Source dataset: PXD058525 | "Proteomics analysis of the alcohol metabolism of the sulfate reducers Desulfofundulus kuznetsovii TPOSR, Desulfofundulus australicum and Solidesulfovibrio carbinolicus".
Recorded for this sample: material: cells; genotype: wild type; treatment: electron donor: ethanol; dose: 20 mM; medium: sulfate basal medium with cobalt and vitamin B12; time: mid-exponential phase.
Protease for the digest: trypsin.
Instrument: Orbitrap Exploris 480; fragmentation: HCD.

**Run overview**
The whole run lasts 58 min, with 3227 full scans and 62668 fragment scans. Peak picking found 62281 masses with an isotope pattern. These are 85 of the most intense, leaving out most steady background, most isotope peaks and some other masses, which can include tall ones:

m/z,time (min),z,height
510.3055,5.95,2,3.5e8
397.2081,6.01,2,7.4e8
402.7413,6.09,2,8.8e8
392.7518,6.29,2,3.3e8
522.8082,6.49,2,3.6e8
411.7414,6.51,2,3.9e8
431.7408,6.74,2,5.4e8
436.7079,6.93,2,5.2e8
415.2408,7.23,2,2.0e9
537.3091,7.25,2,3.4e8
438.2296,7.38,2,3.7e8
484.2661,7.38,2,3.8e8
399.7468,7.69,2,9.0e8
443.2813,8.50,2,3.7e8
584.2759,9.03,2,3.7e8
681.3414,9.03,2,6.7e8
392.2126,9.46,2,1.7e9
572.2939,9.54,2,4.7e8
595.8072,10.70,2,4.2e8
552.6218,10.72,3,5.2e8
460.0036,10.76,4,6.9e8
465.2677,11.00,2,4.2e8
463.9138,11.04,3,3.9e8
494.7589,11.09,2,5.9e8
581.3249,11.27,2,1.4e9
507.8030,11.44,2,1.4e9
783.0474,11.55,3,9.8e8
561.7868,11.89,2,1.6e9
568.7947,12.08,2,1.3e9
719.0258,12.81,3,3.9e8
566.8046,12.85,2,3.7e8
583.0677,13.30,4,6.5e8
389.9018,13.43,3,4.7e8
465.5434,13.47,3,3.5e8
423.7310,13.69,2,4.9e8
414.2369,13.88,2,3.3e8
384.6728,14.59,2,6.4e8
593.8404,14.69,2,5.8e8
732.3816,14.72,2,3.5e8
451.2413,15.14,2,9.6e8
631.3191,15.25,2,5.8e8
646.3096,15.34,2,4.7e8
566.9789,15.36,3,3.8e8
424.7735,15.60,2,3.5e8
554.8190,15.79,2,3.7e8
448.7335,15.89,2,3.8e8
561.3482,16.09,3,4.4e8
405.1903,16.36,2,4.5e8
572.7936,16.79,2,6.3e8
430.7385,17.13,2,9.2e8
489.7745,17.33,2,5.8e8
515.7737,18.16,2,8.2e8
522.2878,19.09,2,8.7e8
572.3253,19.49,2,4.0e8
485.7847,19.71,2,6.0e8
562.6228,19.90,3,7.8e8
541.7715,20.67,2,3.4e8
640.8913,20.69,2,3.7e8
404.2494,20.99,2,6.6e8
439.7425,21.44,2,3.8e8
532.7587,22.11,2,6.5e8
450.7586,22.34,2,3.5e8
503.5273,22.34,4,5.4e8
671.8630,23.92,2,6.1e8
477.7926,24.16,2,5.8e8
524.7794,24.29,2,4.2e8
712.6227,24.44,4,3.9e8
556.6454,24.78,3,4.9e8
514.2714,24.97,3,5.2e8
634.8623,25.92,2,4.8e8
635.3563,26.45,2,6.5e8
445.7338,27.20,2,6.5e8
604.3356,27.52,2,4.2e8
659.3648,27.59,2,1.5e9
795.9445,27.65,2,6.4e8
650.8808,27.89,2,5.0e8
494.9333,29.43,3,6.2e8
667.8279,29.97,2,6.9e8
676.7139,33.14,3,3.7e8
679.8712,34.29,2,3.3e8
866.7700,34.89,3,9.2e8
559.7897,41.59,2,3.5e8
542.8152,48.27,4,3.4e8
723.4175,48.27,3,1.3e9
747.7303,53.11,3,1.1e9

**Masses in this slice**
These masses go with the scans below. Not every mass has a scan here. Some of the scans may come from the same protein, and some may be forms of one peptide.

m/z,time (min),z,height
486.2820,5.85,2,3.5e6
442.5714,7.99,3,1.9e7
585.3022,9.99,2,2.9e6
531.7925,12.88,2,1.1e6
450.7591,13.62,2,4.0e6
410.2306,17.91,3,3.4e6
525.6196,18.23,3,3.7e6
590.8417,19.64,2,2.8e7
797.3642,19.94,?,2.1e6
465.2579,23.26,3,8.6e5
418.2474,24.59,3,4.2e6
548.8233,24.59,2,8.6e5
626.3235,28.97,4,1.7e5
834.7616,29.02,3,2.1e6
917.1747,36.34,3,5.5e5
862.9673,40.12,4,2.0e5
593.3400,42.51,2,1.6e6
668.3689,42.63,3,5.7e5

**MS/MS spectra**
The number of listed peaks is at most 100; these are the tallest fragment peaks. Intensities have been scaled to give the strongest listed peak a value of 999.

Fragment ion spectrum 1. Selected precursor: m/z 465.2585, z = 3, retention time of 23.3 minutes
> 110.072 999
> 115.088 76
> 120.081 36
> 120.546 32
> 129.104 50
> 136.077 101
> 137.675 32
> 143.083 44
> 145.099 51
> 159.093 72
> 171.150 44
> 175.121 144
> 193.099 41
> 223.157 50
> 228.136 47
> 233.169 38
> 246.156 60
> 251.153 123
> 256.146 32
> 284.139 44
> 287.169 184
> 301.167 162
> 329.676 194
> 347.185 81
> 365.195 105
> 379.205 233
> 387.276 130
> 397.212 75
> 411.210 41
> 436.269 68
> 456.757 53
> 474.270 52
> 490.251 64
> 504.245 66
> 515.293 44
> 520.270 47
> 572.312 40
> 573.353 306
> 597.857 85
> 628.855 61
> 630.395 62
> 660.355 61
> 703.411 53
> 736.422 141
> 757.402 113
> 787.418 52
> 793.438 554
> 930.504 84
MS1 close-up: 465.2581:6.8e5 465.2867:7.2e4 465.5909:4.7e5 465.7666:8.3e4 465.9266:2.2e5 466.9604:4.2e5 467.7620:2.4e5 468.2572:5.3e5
Call: HLNVHGYWLVR
P(correct): 0.99
Could also be: none found
From: Methionine--tRNA ligase (metG, A0A4P6HNU1, Solidesulfovibrio carbinolicus)
Fragment ions:
y1 175.121
y3 387.276
y4 573.353
y5 736.422
y6 793.438
y7 930.504
y8²⁺ 515.293
y9²⁺ 572.312
y10²⁺ 628.855
b2 251.153
b3 365.195
b5²⁺ 301.167
b6²⁺ 329.676
b7²⁺ 411.210
b8²⁺ 504.245
b3-H2O 347.185
a2 223.157
int(LN) 228.136
immonium H 110.072
immonium Y 136.077
immonium W 159.093

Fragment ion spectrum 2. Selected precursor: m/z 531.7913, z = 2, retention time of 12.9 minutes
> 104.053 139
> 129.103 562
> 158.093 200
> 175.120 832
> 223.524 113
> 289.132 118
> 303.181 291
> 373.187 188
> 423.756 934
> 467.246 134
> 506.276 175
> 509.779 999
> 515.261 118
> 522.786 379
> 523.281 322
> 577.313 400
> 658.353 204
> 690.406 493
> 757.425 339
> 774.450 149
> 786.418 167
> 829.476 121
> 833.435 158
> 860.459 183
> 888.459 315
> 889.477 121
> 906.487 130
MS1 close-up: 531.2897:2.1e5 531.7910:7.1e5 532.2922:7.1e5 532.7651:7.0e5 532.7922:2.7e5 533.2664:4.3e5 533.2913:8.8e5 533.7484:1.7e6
Call: TDRLATVMR
P(correct): 0.99
Could also be: none found
From: Methionine--tRNA ligase (metG, A0A4P6HNU1, Solidesulfovibrio carbinolicus)
Fragment ions:
y1 175.120
y4 506.276
y5 577.313
y6 690.406
y7²⁺ 423.756
b3 373.187
b6 658.353
b7 757.425
b8 888.459
y1-NH3 158.093
y2-NH3 289.132
y7-NH3 829.476
parent-H2O²⁺ 522.786
parent-NH3²⁺ 523.281
immonium M 104.053

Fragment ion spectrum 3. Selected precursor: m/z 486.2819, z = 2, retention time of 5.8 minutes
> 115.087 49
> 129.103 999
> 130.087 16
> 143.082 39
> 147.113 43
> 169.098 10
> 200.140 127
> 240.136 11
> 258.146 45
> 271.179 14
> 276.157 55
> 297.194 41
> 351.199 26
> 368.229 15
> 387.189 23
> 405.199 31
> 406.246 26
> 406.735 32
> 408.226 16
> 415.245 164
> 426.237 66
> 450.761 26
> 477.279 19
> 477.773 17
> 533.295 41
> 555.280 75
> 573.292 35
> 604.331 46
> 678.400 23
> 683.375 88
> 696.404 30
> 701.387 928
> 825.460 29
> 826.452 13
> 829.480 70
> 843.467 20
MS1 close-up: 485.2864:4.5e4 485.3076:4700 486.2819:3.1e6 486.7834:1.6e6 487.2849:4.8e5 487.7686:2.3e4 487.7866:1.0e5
Call: AAKPAKEEK
P(correct): 0.99
Could also be: none found
From: Methionine--tRNA ligase (metG, A0A4P6HNU1, Solidesulfovibrio carbinolicus)
Fragment ions:
y1 147.113
y2 276.157
y3 405.199
y4 533.295
y5 604.331
y6 701.387
y6²⁺ 351.199
y7 829.480
y7²⁺ 415.245
y8²⁺ 450.761
b2 143.082
b3 271.179
b4 368.229
b7 696.404
b8 825.460
y1-H2O 129.103
y1-NH3 130.087
y2-H2O 258.146
y3-H2O 387.189
y6-H2O 683.375
y7-NH3²⁺ 406.735
b7-H2O 678.400
a2 115.087
parent-H2O²⁺ 477.279
parent-NH3²⁺ 477.773
int(PA) 169.098
int(AK) 200.140
int(AKP) 297.194
int(PAKE) 426.237
int(PAKEE) 555.280

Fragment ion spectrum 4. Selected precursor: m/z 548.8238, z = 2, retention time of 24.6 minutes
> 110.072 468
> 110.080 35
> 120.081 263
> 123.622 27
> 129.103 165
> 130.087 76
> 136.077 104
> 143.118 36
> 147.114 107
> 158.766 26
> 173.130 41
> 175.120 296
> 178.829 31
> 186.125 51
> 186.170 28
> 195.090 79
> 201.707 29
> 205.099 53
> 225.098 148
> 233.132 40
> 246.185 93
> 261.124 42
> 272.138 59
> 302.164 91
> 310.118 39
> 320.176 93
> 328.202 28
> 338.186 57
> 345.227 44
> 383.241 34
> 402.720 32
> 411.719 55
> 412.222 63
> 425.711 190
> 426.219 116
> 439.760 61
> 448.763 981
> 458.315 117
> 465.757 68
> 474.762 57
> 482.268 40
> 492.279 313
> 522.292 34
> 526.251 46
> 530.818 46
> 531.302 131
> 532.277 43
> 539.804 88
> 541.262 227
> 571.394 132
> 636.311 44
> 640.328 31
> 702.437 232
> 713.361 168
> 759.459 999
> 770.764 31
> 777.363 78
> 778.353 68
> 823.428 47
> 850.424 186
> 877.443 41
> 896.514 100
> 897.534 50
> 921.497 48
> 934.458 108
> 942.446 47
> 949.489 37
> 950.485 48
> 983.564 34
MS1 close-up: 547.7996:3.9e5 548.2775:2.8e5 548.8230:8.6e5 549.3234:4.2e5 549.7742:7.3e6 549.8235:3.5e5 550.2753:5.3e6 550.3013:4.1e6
Call: LSHGMILAVR
P(correct): 0.99
Could also be: none found
From: Methionine--tRNA ligase (metG, A0A4P6HNU1, Solidesulfovibrio carbinolicus)
Fragment ions:
y1 175.120
y3 345.227
y4 458.315
y5 571.394
y6 702.437
y7 759.459
y8 896.514
y8²⁺ 448.763
y9 983.564
y9²⁺ 492.279
b3 338.186
b5 526.251
b8²⁺ 412.222
y3-NH3 328.202
b3-H2O 320.176
a2 173.130
int(HG) 195.090
int(SH) 225.098
immonium H 110.072

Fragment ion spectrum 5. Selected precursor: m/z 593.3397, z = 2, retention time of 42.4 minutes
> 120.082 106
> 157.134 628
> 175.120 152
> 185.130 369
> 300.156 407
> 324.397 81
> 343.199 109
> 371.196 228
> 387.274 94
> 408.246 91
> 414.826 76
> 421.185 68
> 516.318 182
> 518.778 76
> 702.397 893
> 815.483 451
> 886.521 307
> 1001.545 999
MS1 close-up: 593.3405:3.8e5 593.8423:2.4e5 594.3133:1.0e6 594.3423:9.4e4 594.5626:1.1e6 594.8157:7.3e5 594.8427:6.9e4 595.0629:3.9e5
Call: ALDALWELVR
P(correct): 0.99
Could also be: none found
From: Methionine--tRNA ligase (metG, A0A4P6HNU1, Solidesulfovibrio carbinolicus)
Fragment ions:
y1 175.120
y3 387.274
y4 516.318
y5 702.397
y6 815.483
y6²⁺ 408.246
y7 886.521
y8 1001.545
b2 185.130
b3 300.156
b4 371.196
a2 157.134
a4 343.199

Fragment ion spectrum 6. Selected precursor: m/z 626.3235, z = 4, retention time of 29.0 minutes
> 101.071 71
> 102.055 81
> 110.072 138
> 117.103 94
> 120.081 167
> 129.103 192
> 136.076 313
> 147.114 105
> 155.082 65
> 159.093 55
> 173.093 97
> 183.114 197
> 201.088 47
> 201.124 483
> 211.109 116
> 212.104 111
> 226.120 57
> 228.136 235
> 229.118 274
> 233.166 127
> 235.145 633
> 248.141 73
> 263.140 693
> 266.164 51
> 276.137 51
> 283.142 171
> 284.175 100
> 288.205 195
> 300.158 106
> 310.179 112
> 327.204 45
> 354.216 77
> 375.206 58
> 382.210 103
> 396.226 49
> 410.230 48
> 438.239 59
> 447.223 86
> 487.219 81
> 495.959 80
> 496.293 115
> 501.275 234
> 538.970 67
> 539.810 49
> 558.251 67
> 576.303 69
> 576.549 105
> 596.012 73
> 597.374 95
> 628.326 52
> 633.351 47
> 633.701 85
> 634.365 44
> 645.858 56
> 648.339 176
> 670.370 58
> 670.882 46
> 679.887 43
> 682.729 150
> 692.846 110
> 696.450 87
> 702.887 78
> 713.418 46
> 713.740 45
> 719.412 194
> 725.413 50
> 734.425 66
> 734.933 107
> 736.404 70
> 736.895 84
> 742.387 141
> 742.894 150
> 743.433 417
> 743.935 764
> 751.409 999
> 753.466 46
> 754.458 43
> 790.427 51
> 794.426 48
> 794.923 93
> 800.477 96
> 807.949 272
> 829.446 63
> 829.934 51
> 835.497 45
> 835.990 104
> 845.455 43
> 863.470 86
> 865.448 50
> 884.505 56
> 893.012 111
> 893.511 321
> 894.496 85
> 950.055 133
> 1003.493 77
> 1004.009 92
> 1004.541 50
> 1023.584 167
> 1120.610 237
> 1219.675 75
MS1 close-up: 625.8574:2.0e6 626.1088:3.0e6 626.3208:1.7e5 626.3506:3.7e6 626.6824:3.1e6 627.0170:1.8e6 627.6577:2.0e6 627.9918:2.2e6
Call: EAPAKPGPAAEVEYDDFAKLDLR
P(correct): 0.90
Could also be: none found
From: Methionine--tRNA ligase (metG, A0A4P6HNU1, Solidesulfovibrio carbinolicus)
Fragment ions:
y2 288.205
y10²⁺ 628.326
y11²⁺ 692.846
y12²⁺ 742.387
y18²⁺ 1003.493
y21⁴⁺ 576.303
b2 201.088
b9²⁺ 410.230
b7-H2O 633.351
a1 102.055
a2 173.093
immonium F 120.081
immonium Y 136.076
y21⁴⁺ iso1 576.549
y12²⁺ iso1 742.894
Probable second peptide in the scan: YVIPNAVGSLSKPFEQK/3 at m/z 626.35, with y1 147.114, b2 263.140, y5 648.339, y7 863.470, y10 1120.610, y11 1219.675

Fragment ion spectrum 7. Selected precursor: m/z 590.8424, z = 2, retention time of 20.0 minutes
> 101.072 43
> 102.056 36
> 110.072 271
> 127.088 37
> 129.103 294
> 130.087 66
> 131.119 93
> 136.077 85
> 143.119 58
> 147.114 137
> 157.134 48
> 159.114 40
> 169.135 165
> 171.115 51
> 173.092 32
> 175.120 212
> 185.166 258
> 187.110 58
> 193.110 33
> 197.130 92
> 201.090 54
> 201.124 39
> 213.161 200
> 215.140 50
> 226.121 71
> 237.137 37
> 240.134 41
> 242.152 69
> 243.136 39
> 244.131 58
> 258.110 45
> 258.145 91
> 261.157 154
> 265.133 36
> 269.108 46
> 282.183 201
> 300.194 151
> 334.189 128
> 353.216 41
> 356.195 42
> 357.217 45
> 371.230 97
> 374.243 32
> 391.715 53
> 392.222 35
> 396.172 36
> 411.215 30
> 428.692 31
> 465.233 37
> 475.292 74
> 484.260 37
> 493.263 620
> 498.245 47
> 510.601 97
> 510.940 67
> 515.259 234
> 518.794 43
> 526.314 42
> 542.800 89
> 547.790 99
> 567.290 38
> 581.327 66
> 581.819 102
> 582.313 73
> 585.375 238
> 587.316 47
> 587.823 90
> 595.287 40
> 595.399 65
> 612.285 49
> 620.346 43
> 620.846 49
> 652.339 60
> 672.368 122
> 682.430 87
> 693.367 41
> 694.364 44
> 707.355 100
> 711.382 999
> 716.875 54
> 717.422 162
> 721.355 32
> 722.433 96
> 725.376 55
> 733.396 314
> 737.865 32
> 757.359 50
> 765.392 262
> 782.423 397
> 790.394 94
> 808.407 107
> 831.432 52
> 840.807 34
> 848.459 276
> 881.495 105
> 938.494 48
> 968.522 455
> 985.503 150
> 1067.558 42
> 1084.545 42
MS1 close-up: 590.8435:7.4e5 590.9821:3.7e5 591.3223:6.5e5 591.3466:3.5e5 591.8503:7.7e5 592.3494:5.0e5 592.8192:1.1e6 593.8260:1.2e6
Call: VLSVAPVPGADR
P(correct): 0.99
Could also be: none found
From: Methionine--tRNA ligase (metG, A0A4P6HNU1, Solidesulfovibrio carbinolicus)
Fragment ions:
y1 175.120
y5 515.259
y7 711.382
y7²⁺ 356.195
y8 782.423
y8²⁺ 391.715
y9 881.495
y10 968.522
b2 213.161
b3 300.194
y7-H2O 693.367
y8-NH3 765.392
b3-H2O 282.183
a2 185.166
int(PGA) 226.121
int(SVA-H2O) 240.134
int(SVA) 258.145
int(LSVA) 371.230

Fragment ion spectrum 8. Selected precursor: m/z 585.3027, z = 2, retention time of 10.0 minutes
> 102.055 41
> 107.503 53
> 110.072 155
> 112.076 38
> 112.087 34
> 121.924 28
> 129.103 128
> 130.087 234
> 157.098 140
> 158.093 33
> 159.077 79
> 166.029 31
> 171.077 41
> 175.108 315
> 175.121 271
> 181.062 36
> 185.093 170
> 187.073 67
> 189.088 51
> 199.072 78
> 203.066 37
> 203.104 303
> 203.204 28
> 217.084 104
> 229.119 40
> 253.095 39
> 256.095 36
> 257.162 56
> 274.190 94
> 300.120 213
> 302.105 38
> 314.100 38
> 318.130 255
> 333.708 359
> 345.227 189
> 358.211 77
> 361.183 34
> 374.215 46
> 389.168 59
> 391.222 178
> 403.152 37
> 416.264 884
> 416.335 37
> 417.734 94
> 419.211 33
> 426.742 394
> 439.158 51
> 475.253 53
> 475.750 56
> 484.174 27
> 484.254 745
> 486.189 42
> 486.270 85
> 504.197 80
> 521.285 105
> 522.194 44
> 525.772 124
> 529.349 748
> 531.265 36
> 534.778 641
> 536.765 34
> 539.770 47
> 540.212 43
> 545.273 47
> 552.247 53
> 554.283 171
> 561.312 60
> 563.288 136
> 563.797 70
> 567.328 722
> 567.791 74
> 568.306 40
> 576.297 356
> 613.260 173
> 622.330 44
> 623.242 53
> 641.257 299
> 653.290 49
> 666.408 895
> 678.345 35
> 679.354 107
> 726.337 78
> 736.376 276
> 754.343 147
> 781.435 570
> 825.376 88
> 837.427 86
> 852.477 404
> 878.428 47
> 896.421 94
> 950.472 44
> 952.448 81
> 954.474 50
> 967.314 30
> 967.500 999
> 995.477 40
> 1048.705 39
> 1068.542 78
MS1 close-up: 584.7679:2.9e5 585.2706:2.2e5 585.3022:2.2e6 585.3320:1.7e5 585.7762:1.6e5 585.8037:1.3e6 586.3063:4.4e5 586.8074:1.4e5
Call: TTDADHIAAVR
P(correct): 0.99
Could also be: none found
From: Methionine--tRNA ligase (metG, A0A4P6HNU1, Solidesulfovibrio carbinolicus)
Fragment ions:
y1 175.121
y2 274.190
y3 345.227
y4 416.264
y5 529.349
y6 666.408
y6²⁺ 333.708
y7 781.435
y7²⁺ 391.222
y8 852.477
y8²⁺ 426.742
y9 967.500
y9²⁺ 484.254
y10 1068.542
y10²⁺ 534.778
b2 203.104
b3 318.130
b4 389.168
b5 504.197
b6 641.257
b7 754.343
b8 825.376
b9 896.421
b10 995.477
y1-NH3 158.093
y2-NH3 257.162
y8-H2O²⁺ 417.734
y9-NH3 950.472
y9-H2O²⁺ 475.253
y10-H2O²⁺ 525.772
b2-H2O 185.093
b3-H2O 300.120
b5-H2O 486.189
b6-H2O 623.242
a2 175.108
a6 613.260
parent-H2O²⁺ 576.297
int(DA-CO) 159.077
int(DA) 187.073
int(TD-CO) 189.088
int(TD-H2O) 199.072
int(TD) 217.084
int(DH) 253.095
int(DADH) 439.158
immonium H 110.072
immonium R-NH3 112.087
y9-H2O²⁺ iso1 475.750

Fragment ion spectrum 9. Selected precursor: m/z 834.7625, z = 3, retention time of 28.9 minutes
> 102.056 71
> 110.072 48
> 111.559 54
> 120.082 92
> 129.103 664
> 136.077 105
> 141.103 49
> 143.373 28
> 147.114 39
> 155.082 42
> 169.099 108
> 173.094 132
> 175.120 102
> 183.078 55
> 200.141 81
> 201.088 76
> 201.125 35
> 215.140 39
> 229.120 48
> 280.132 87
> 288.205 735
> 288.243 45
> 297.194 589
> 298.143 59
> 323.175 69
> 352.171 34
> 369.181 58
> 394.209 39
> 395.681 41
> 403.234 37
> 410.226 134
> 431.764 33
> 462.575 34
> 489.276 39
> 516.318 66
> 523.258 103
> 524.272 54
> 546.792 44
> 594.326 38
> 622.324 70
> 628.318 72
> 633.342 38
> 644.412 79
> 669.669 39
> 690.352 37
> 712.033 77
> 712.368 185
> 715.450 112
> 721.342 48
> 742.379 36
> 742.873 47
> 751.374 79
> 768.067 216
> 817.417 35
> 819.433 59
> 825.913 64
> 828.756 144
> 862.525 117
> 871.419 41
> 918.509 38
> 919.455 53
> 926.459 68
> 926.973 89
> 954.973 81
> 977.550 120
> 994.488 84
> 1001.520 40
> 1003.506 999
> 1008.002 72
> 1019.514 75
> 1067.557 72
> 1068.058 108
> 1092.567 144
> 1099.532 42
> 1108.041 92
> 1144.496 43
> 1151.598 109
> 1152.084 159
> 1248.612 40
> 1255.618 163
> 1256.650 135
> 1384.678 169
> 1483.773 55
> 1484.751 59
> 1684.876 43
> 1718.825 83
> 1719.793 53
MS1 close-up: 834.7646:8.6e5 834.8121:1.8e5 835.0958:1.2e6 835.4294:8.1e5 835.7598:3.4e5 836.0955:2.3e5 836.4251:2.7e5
Same neutral mass as scan 6, at another charge and at about the same time. The peaks in common include scan 6's b2, b9²⁺, y2, y10²⁺, y12²⁺ and y18²⁺.
Call: EAPAKPGPAAEVEYDDFAKLDLR
P(correct): 0.99
Could also be: none found
From: Methionine--tRNA ligase (metG, A0A4P6HNU1, Solidesulfovibrio carbinolicus)
Fragment ions:
y1 175.120
y2 288.205
y3 403.234
y4 516.318
y5 644.412
y6 715.450
y7 862.525
y7²⁺ 431.764
y8 977.550
y8²⁺ 489.276
y9 1092.567
y9²⁺ 546.792
y10 1255.618
y10²⁺ 628.318
y11 1384.678
y12 1483.773
y12²⁺ 742.379
y16²⁺ 926.459
y17²⁺ 954.973
y18²⁺ 1003.506
y19²⁺ 1067.557
y21²⁺ 1151.598
y21³⁺ 768.067
b2 201.088
b3 298.143
b4 369.181
b6 594.326
b9 819.433
b9²⁺ 410.226
b11 1019.514
b21²⁺ 1108.041
y18-H2O²⁺ 994.488
b2-H2O 183.078
b3-H2O 280.132
b7-H2O 633.342
b11-H2O 1001.520
b21-NH3²⁺ 1099.532
a1 102.056
a2 173.094
parent-H2O³⁺ 828.756
int(AP-CO) 141.103
int(PG) 155.082
int(AP) 169.099
int(AK) 200.141
int(EV-CO) 201.125
int(EV) 229.120
int(PAK) 297.194
int(PGPA) 323.175
int(PGPAA) 394.209
int(PGPAAE) 523.258
immonium F 120.082
immonium Y 136.077
y19²⁺ iso1 1068.058

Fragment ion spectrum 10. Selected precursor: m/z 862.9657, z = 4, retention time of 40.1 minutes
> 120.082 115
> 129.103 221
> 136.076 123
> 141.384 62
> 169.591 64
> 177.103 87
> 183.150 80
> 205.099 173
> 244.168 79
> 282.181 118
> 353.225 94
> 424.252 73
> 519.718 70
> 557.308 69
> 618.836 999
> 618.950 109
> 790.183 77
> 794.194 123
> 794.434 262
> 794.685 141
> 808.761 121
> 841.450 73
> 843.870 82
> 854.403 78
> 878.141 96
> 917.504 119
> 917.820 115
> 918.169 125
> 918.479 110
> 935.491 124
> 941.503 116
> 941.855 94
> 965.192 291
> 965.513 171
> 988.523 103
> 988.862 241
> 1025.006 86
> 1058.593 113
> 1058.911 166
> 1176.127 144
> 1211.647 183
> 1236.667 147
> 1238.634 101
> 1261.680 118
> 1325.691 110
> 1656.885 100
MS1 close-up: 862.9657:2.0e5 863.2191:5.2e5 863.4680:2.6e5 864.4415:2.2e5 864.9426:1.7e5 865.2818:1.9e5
Call: GFAPLAAATQVAATSNLFPRLDPPVREEVDAPK
P(correct): 0.90
Could also be: none found
From: Methionine--tRNA ligase (metG, A0A4P6HNU1, Solidesulfovibrio carbinolicus)
Fragment ions:
y2 244.168
y11 1236.667
y11²⁺ 618.836
y21²⁺ 1176.127
y22²⁺ 1211.647
y25³⁺ 917.504
y28³⁺ 988.523
y30³⁺ 1058.593
b2 205.099
b6 557.308
y1-H2O 129.103
a2 177.103
int(APL) 282.181
immonium F 120.082
y28³⁺ iso1 988.862

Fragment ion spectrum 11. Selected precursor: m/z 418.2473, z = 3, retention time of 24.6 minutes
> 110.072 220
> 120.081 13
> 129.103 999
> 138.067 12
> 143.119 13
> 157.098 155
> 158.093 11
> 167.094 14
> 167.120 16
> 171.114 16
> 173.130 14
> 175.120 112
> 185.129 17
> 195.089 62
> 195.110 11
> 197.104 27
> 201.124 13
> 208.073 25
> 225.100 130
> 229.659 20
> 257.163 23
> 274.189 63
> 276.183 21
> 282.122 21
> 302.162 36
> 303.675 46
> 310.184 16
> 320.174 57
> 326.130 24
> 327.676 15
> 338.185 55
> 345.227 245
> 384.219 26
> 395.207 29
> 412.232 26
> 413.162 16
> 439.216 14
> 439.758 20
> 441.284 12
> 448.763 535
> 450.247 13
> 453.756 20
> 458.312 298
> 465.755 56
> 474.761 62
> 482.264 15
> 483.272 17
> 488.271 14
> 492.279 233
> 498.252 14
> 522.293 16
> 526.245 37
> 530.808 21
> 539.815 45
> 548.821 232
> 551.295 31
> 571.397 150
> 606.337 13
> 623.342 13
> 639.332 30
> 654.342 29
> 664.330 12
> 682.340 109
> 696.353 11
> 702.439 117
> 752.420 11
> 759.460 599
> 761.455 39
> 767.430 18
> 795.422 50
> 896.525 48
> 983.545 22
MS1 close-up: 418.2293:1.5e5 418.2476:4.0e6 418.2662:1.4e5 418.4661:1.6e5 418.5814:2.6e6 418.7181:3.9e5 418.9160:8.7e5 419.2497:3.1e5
Compared with scan 4, the neutral mass is about 156.09 Da heavier. The two peak together, so the shorter may have broken off the longer in the ion source. Shared peaks include scan 4's y4, y5, y6, y7, y8, y8²⁺, y9 and y9²⁺. Shifted by that mass: scan 4's b5 to 682.340 (b7 here).
Call: GVLSHGMILAVR
P(correct): 0.99
Could also be: none found
From: Methionine--tRNA ligase (metG, A0A4P6HNU1, Solidesulfovibrio carbinolicus)
Fragment ions:
y1 175.120
y2 274.189
y3 345.227
y4 458.312
y4²⁺ 229.659
y5 571.397
y6 702.439
y7 759.460
y8 896.525
y8²⁺ 448.763
y9 983.545
y9²⁺ 492.279
y10²⁺ 548.821
b2 157.098
b6 551.295
b7 682.340
b8 795.422
b11²⁺ 539.815
y1-NH3 158.093
y2-NH3 257.163
y4-NH3 441.284
y9-H2O²⁺ 483.272
b7-H2O 664.330
b11-H2O²⁺ 530.808
a2 129.103
a7 654.342
a8 767.430
int(AV-CO) 143.119
int(HG-CO) 167.094
int(AV) 171.114
int(LS-CO) 173.130
int(LA) 185.129
int(HG) 195.089
int(SH-CO) 197.104
int(LS) 201.124
int(SH) 225.100
int(SHG) 282.122
int(LSH-H2O) 320.174
int(HGM) 326.130
int(LSH) 338.185
int(LSHG) 395.207
int(SHGM) 413.162
int(HGMI) 439.216
immonium H 110.072

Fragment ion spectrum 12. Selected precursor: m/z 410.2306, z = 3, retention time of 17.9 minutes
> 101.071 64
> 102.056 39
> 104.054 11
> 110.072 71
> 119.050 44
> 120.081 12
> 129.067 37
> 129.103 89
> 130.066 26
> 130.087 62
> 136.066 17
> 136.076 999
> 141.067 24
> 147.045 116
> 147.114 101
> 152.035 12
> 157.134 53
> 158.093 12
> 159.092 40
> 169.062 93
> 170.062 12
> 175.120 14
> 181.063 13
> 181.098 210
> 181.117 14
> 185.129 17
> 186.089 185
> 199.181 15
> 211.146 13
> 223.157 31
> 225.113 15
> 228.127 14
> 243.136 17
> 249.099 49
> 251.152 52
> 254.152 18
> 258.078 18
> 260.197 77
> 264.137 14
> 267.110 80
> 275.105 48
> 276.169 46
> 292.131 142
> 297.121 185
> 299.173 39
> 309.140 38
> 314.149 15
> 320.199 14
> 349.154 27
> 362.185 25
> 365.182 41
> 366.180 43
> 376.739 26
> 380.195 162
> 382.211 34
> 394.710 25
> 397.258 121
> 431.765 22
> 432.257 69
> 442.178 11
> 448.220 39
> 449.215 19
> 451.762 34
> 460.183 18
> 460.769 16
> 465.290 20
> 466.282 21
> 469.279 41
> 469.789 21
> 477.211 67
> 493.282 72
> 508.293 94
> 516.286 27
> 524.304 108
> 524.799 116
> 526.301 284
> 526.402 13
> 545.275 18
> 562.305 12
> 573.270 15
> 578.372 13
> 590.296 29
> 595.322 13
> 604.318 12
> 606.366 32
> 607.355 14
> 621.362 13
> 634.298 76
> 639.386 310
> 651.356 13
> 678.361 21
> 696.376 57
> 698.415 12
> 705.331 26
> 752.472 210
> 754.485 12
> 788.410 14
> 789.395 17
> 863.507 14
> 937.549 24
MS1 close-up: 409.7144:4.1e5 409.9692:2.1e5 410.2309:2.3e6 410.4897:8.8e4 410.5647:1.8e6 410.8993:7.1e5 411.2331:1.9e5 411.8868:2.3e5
Call: YQGQLLEHIK
P(correct): 0.99
Could also be: none found
From: Methionine--tRNA ligase (metG, A0A4P6HNU1, Solidesulfovibrio carbinolicus)
Fragment ions:
y1 147.114
y2 260.197
y3 397.258
y4 526.301
y5 639.386
y5²⁺ 320.199
y6 752.472
y6²⁺ 376.739
y8 937.549
y8²⁺ 469.279
b2 292.131
b3 349.154
b4 477.211
b5 590.296
y1-H2O 129.103
y1-NH3 130.087
y4-H2O 508.293
y7-NH3 863.507
y7-H2O²⁺ 431.765
y7-NH3²⁺ 432.257
y8-NH3²⁺ 460.769
y9-H2O²⁺ 524.304
y9-NH3²⁺ 524.799
b2-NH3 275.105
b4-NH3 460.183
b5-NH3 573.270
a2 264.137
a4 449.215
a5 562.305
int(QG-CO) 158.093
int(QG) 186.089
int(HI-CO) 223.157
int(LE) 243.136
int(EH-H2O) 249.099
int(HI) 251.152
int(EH) 267.110
int(GQL) 299.173
int(QGQ) 314.149
int(LEH-H2O) 362.185
int(LEH) 380.195
int(LLEH) 493.282
immonium Q 101.071
immonium E 102.056
immonium H 110.072
immonium Y 136.076

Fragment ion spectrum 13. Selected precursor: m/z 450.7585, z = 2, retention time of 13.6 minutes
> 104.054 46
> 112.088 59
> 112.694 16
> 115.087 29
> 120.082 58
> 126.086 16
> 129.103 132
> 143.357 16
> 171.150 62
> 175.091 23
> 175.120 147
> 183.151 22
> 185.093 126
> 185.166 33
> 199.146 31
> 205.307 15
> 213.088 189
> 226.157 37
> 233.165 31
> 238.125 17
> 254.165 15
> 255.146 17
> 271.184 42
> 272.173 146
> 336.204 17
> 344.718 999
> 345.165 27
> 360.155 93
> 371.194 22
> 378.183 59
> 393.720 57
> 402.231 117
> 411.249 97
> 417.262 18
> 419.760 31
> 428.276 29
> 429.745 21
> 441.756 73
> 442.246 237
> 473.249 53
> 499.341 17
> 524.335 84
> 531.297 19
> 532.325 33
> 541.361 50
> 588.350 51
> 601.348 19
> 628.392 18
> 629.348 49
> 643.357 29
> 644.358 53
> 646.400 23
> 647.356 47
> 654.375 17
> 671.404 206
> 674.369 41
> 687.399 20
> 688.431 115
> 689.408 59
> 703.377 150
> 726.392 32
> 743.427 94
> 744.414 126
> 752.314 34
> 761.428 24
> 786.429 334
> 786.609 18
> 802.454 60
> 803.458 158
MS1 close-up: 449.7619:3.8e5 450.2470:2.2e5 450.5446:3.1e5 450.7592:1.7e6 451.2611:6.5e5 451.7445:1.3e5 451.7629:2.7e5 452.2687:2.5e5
Call: PDFIRPR
P(correct): 0.99
Could also be: none found
From: Methionine--tRNA ligase (metG, A0A4P6HNU1, Solidesulfovibrio carbinolicus)
Fragment ions:
y1 175.120
y2 272.173
y3 428.276
y4 541.361
y4²⁺ 271.184
y5 688.431
y5²⁺ 344.718
y6 803.458
y6²⁺ 402.231
b2 213.088
b3 360.155
b5 629.348
b6 726.392
y2-H2O 254.165
y2-NH3 255.146
y3-NH3 411.249
y4-NH3 524.335
y5-NH3 671.404
y5-NH3²⁺ 336.204
y6-NH3 786.429
y6-NH3²⁺ 393.720
a2 185.093
a5 601.348
parent-H2O²⁺ 441.756
parent-NH3²⁺ 442.246
int(FIR) 417.262
immonium R-NH3 112.088
immonium F 120.082

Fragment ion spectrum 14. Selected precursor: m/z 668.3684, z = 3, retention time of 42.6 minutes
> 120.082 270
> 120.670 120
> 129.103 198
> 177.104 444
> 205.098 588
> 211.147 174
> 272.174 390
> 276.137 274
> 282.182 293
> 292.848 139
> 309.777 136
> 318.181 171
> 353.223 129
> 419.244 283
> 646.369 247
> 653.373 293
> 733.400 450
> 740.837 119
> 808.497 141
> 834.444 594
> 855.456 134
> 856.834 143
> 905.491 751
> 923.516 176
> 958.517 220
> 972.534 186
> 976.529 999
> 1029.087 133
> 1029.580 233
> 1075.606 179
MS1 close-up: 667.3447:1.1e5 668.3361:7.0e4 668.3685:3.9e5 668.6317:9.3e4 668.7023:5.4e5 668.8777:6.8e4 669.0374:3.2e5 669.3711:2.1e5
Call: GFAPLAAATQVAATSNLFPR
P(correct): 0.99
Could also be: none found
From: Methionine--tRNA ligase (metG, A0A4P6HNU1, Solidesulfovibrio carbinolicus)
Fragment ions:
y2 272.174
y3 419.244
y5 646.369
y6 733.400
y7 834.444
y8 905.491
y9 976.529
y10 1075.606
b2 205.098
b3 276.137
y9-H2O 958.517
a2 177.104
int(PL) 211.147
int(APL) 282.182
int(APLA) 353.223
immonium F 120.082

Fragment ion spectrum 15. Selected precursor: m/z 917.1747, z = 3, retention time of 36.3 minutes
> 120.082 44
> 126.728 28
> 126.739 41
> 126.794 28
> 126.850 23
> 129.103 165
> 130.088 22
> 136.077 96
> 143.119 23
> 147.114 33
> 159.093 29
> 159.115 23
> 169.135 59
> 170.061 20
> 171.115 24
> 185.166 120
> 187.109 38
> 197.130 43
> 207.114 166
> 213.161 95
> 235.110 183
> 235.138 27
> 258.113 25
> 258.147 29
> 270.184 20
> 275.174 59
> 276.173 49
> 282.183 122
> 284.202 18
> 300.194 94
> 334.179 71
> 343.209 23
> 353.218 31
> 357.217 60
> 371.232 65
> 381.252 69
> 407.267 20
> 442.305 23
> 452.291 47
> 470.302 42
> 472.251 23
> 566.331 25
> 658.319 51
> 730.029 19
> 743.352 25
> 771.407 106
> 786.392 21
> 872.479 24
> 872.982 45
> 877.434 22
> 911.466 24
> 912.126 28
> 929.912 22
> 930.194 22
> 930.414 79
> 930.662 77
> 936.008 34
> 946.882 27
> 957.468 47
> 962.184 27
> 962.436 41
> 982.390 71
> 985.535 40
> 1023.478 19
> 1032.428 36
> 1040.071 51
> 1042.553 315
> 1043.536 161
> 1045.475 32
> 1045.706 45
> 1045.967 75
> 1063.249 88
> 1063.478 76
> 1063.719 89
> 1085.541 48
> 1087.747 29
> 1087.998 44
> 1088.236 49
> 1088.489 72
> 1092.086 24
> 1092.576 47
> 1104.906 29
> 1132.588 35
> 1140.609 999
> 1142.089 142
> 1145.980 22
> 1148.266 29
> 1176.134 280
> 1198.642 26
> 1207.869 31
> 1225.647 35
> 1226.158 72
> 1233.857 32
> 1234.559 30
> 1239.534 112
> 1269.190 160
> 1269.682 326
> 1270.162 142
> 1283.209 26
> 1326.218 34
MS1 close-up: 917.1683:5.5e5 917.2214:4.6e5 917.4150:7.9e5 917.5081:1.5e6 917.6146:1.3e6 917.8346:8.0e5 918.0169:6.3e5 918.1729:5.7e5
Relative to scan 7, this peptide measures about 1568.83 Da heavier. Recurring here: scan 7's b2 and b3. Shifted by that mass, divided by the ion's charge: scan 7's y7²⁺ to 1140.609 (y21²⁺ here), y8²⁺ to 1176.134 (y22²⁺ here).
Call: VLSVAPVPGADRLYIIQADIGEEAPR
P(correct): 0.99
Could also be: none found
From: Methionine--tRNA ligase (metG, A0A4P6HNU1, Solidesulfovibrio carbinolicus)
Fragment ions:
y3 343.209
y4 472.251
y6 658.319
y7 771.407
y9 957.468
y10 1085.541
y15²⁺ 872.479
y19²⁺ 1042.553
y20²⁺ 1092.086
y21²⁺ 1140.609
y22²⁺ 1176.134
y23²⁺ 1225.647
y24²⁺ 1269.190
b2 213.161
b3 300.194
b5 470.302
b3-H2O 282.183
b4-H2O 381.252
b5-H2O 452.291
a2 185.166
a5 442.305
int(VA-CO) 143.119
int(SV-CO) 159.115
int(PV-CO) 169.135
int(VA) 171.115
int(SV) 187.109
int(PV) 197.130
int(SVA) 258.147
int(LSVA) 371.232
immonium Y 136.077
y15²⁺ iso1 872.982
y23²⁺ iso1 1226.158
y24²⁺ iso1 1269.682

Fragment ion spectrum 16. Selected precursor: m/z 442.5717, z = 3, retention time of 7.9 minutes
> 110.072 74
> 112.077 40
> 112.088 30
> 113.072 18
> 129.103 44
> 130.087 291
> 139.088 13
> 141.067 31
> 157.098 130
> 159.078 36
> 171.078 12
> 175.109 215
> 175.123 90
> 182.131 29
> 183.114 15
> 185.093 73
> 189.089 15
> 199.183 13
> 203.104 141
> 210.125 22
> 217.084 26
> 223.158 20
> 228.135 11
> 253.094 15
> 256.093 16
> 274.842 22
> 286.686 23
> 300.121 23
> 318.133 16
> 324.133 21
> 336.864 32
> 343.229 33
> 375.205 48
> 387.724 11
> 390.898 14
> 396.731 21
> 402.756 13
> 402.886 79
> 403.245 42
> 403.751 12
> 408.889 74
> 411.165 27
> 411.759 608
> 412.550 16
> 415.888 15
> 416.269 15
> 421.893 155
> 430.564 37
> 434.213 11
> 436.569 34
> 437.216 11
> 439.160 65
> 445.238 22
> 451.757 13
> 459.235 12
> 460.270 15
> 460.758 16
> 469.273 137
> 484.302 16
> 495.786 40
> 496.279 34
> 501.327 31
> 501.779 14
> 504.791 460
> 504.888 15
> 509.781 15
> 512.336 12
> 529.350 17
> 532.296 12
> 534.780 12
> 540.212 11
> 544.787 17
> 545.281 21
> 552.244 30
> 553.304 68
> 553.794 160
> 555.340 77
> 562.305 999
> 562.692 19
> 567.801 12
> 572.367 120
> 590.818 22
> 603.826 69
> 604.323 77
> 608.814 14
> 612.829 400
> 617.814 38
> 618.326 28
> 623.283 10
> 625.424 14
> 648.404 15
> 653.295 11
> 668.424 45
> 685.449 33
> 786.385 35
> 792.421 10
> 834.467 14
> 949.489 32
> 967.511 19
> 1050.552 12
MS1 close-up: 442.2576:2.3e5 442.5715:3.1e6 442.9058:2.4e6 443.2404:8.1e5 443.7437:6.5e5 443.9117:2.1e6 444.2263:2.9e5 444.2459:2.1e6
Relative to scan 8, the neutral mass is about 156.10 Da heavier. Recurring here: that scan's b2 and b3. Moved by the same mass, divided by the ion's charge: that scan's y3 to 501.327 (y4 here), y4 to 572.367 (y5 here), y5 to 685.449 (y6 here), y6²⁺ to 411.759 (y7²⁺ here), y7²⁺ to 469.273 (y8²⁺ here).
Call: TTDADHIAAVRR
P(correct): 0.99
Could also be: none found
From: Methionine--tRNA ligase (metG, A0A4P6HNU1, Solidesulfovibrio carbinolicus)
Fragment ions:
y4 501.327
y5 572.367
y5²⁺ 286.686
y6 685.449
y6²⁺ 343.229
y7²⁺ 411.759
y8²⁺ 469.273
y9²⁺ 504.791
y9³⁺ 336.864
y10²⁺ 562.305
y10³⁺ 375.205
y11²⁺ 612.829
y11³⁺ 408.889
b2 203.104
b3 318.133
y4-NH3 484.302
y5-NH3 555.340
y6-NH3 668.424
y7-NH3²⁺ 403.245
y8-H2O²⁺ 460.270
y8-NH3²⁺ 460.758
y9-H2O²⁺ 495.786
y9-NH3²⁺ 496.279
y10-H2O²⁺ 553.304
y10-NH3²⁺ 553.794
y11-H2O²⁺ 603.826
b2-H2O 185.093
b3-H2O 300.121
a2 175.109
parent-H2O³⁺ 436.569
int(TD-CO) 189.089
int(TD) 217.084
int(DH) 253.094
int(ADH) 324.133
int(ADHI) 437.216
int(DADH) 439.160
immonium H 110.072
immonium R-NH3 112.088
y11-H2O²⁺ iso1 604.323

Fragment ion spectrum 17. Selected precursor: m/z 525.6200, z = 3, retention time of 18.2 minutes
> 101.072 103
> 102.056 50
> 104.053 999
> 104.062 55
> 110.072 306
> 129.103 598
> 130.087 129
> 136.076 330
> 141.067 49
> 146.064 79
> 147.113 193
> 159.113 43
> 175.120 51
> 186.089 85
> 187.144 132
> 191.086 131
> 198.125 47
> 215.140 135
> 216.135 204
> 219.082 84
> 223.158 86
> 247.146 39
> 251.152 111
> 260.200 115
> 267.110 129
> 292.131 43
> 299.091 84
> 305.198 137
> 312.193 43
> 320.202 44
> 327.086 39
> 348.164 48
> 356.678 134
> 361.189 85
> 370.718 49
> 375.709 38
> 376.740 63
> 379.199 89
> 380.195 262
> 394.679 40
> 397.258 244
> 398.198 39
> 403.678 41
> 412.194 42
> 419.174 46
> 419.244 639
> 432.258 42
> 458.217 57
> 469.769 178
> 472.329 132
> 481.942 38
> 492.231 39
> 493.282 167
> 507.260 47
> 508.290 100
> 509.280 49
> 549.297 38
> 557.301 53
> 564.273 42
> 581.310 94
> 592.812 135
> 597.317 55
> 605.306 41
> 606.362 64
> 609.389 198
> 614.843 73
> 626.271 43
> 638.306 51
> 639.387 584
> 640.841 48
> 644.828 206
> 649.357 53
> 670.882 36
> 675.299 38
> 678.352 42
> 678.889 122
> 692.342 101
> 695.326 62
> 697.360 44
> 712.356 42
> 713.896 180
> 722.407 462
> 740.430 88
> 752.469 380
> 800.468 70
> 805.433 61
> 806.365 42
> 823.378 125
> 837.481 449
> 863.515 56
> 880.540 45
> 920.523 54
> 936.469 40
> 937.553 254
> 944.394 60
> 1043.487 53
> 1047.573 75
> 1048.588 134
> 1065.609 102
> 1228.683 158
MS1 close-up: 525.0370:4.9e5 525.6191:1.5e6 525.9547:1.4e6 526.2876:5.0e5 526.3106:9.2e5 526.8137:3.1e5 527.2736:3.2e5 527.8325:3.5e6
Relative to scan 12, this peptide measures about 346.17 Da heavier. The peaks in common include that scan's y1, y2, y3, y5, y5²⁺, y6, y6²⁺ and y8. Shifted by that mass: that scan's b2 to 638.306 (b5 here), b3 to 695.326 (b6 here), b4 to 823.378 (b7 here), b5 to 936.469 (b8 here).
Call: MSKYQGQLLEHIK
P(correct): 0.99
Could also be: none found
From: Methionine--tRNA ligase (metG, A0A4P6HNU1, Solidesulfovibrio carbinolicus)
Fragment ions:
y1 147.113
y2 260.200
y3 397.258
y5 639.387
y5²⁺ 320.202
y6 752.469
y6²⁺ 376.740
y7 880.540
y8 937.553
y9 1065.609
y10 1228.683
y10²⁺ 614.843
y11²⁺ 678.889
y12²⁺ 722.407
y12³⁺ 481.942
b2 219.082
b5 638.306
b6 695.326
b6²⁺ 348.164
b7 823.378
b7²⁺ 412.194
b8 936.469
y1-H2O 129.103
y1-NH3 130.087
y4-H2O 508.290
y4-NH3 509.280
y7-NH3 863.515
y7-NH3²⁺ 432.258
y8-NH3 920.523
y9-NH3 1048.588
y12-NH3²⁺ 713.896
b4-H2O 492.231
b7-NH3 806.365
b7-NH3²⁺ 403.678
a2 191.086
int(QG) 186.089
int(SK-H2O) 198.125
int(SK) 216.135
int(HI-CO) 223.158
int(HI) 251.152
int(EH) 267.110
int(YQ) 292.131
int(SKY-H2O) 361.189
int(SKY) 379.199
int(LEH) 380.195
int(LLEH) 493.282
int(SKYQ) 507.260
immonium Q 101.072
immonium E 102.056
immonium M 104.053
immonium H 110.072
immonium Y 136.076
Probable second peptide in the scan: ITPMHAILR/2 at m/z 526.31, with y1 175.120, b2 215.140, b3 312.193, y4 472.329, y5 609.389, y6 740.430, y7 837.481

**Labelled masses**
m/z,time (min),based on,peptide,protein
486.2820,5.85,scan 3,AAKPAKEEK,metG
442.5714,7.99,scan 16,TTDADHIAAVRR,metG
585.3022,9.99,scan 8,TTDADHIAAVR,metG
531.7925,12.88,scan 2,TDRLATVMR,metG
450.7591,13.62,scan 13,PDFIRPR,metG
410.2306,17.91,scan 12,YQGQLLEHIK,metG
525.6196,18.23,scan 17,MSKYQGQLLEHIK,metG
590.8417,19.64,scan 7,VLSVAPVPGADR,metG
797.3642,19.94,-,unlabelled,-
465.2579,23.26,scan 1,HLNVHGYWLVR,metG
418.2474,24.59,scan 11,GVLSHGMILAVR,metG
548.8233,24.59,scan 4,LSHGMILAVR,metG
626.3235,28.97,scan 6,EAPAKPGPAAEVEYDDFAKLDLR,metG
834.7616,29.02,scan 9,EAPAKPGPAAEVEYDDFAKLDLR,metG
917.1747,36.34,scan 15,VLSVAPVPGADRLYIIQADIGEEAPR,metG
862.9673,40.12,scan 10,GFAPLAAATQVAATSNLFPRLDPPVREEVDAPK,metG
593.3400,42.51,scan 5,ALDALWELVR,metG
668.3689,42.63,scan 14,GFAPLAAATQVAATSNLFPR,metG

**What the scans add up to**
- Scans 1, 2, 3, 4, 5, 6, 7, 8, 9, 10, 11, 12, 13, 14, 15, 16 and 17: 16 peptides of Methionine--tRNA ligase (metG, A0A4P6HNU1, Solidesulfovibrio carbinolicus). These scans cover residues 94-105, 162-174, 177-183, 283-293, 407-416, 436-444, 487-528, 535-557, 561-586 and 619-630 of its 651 residues.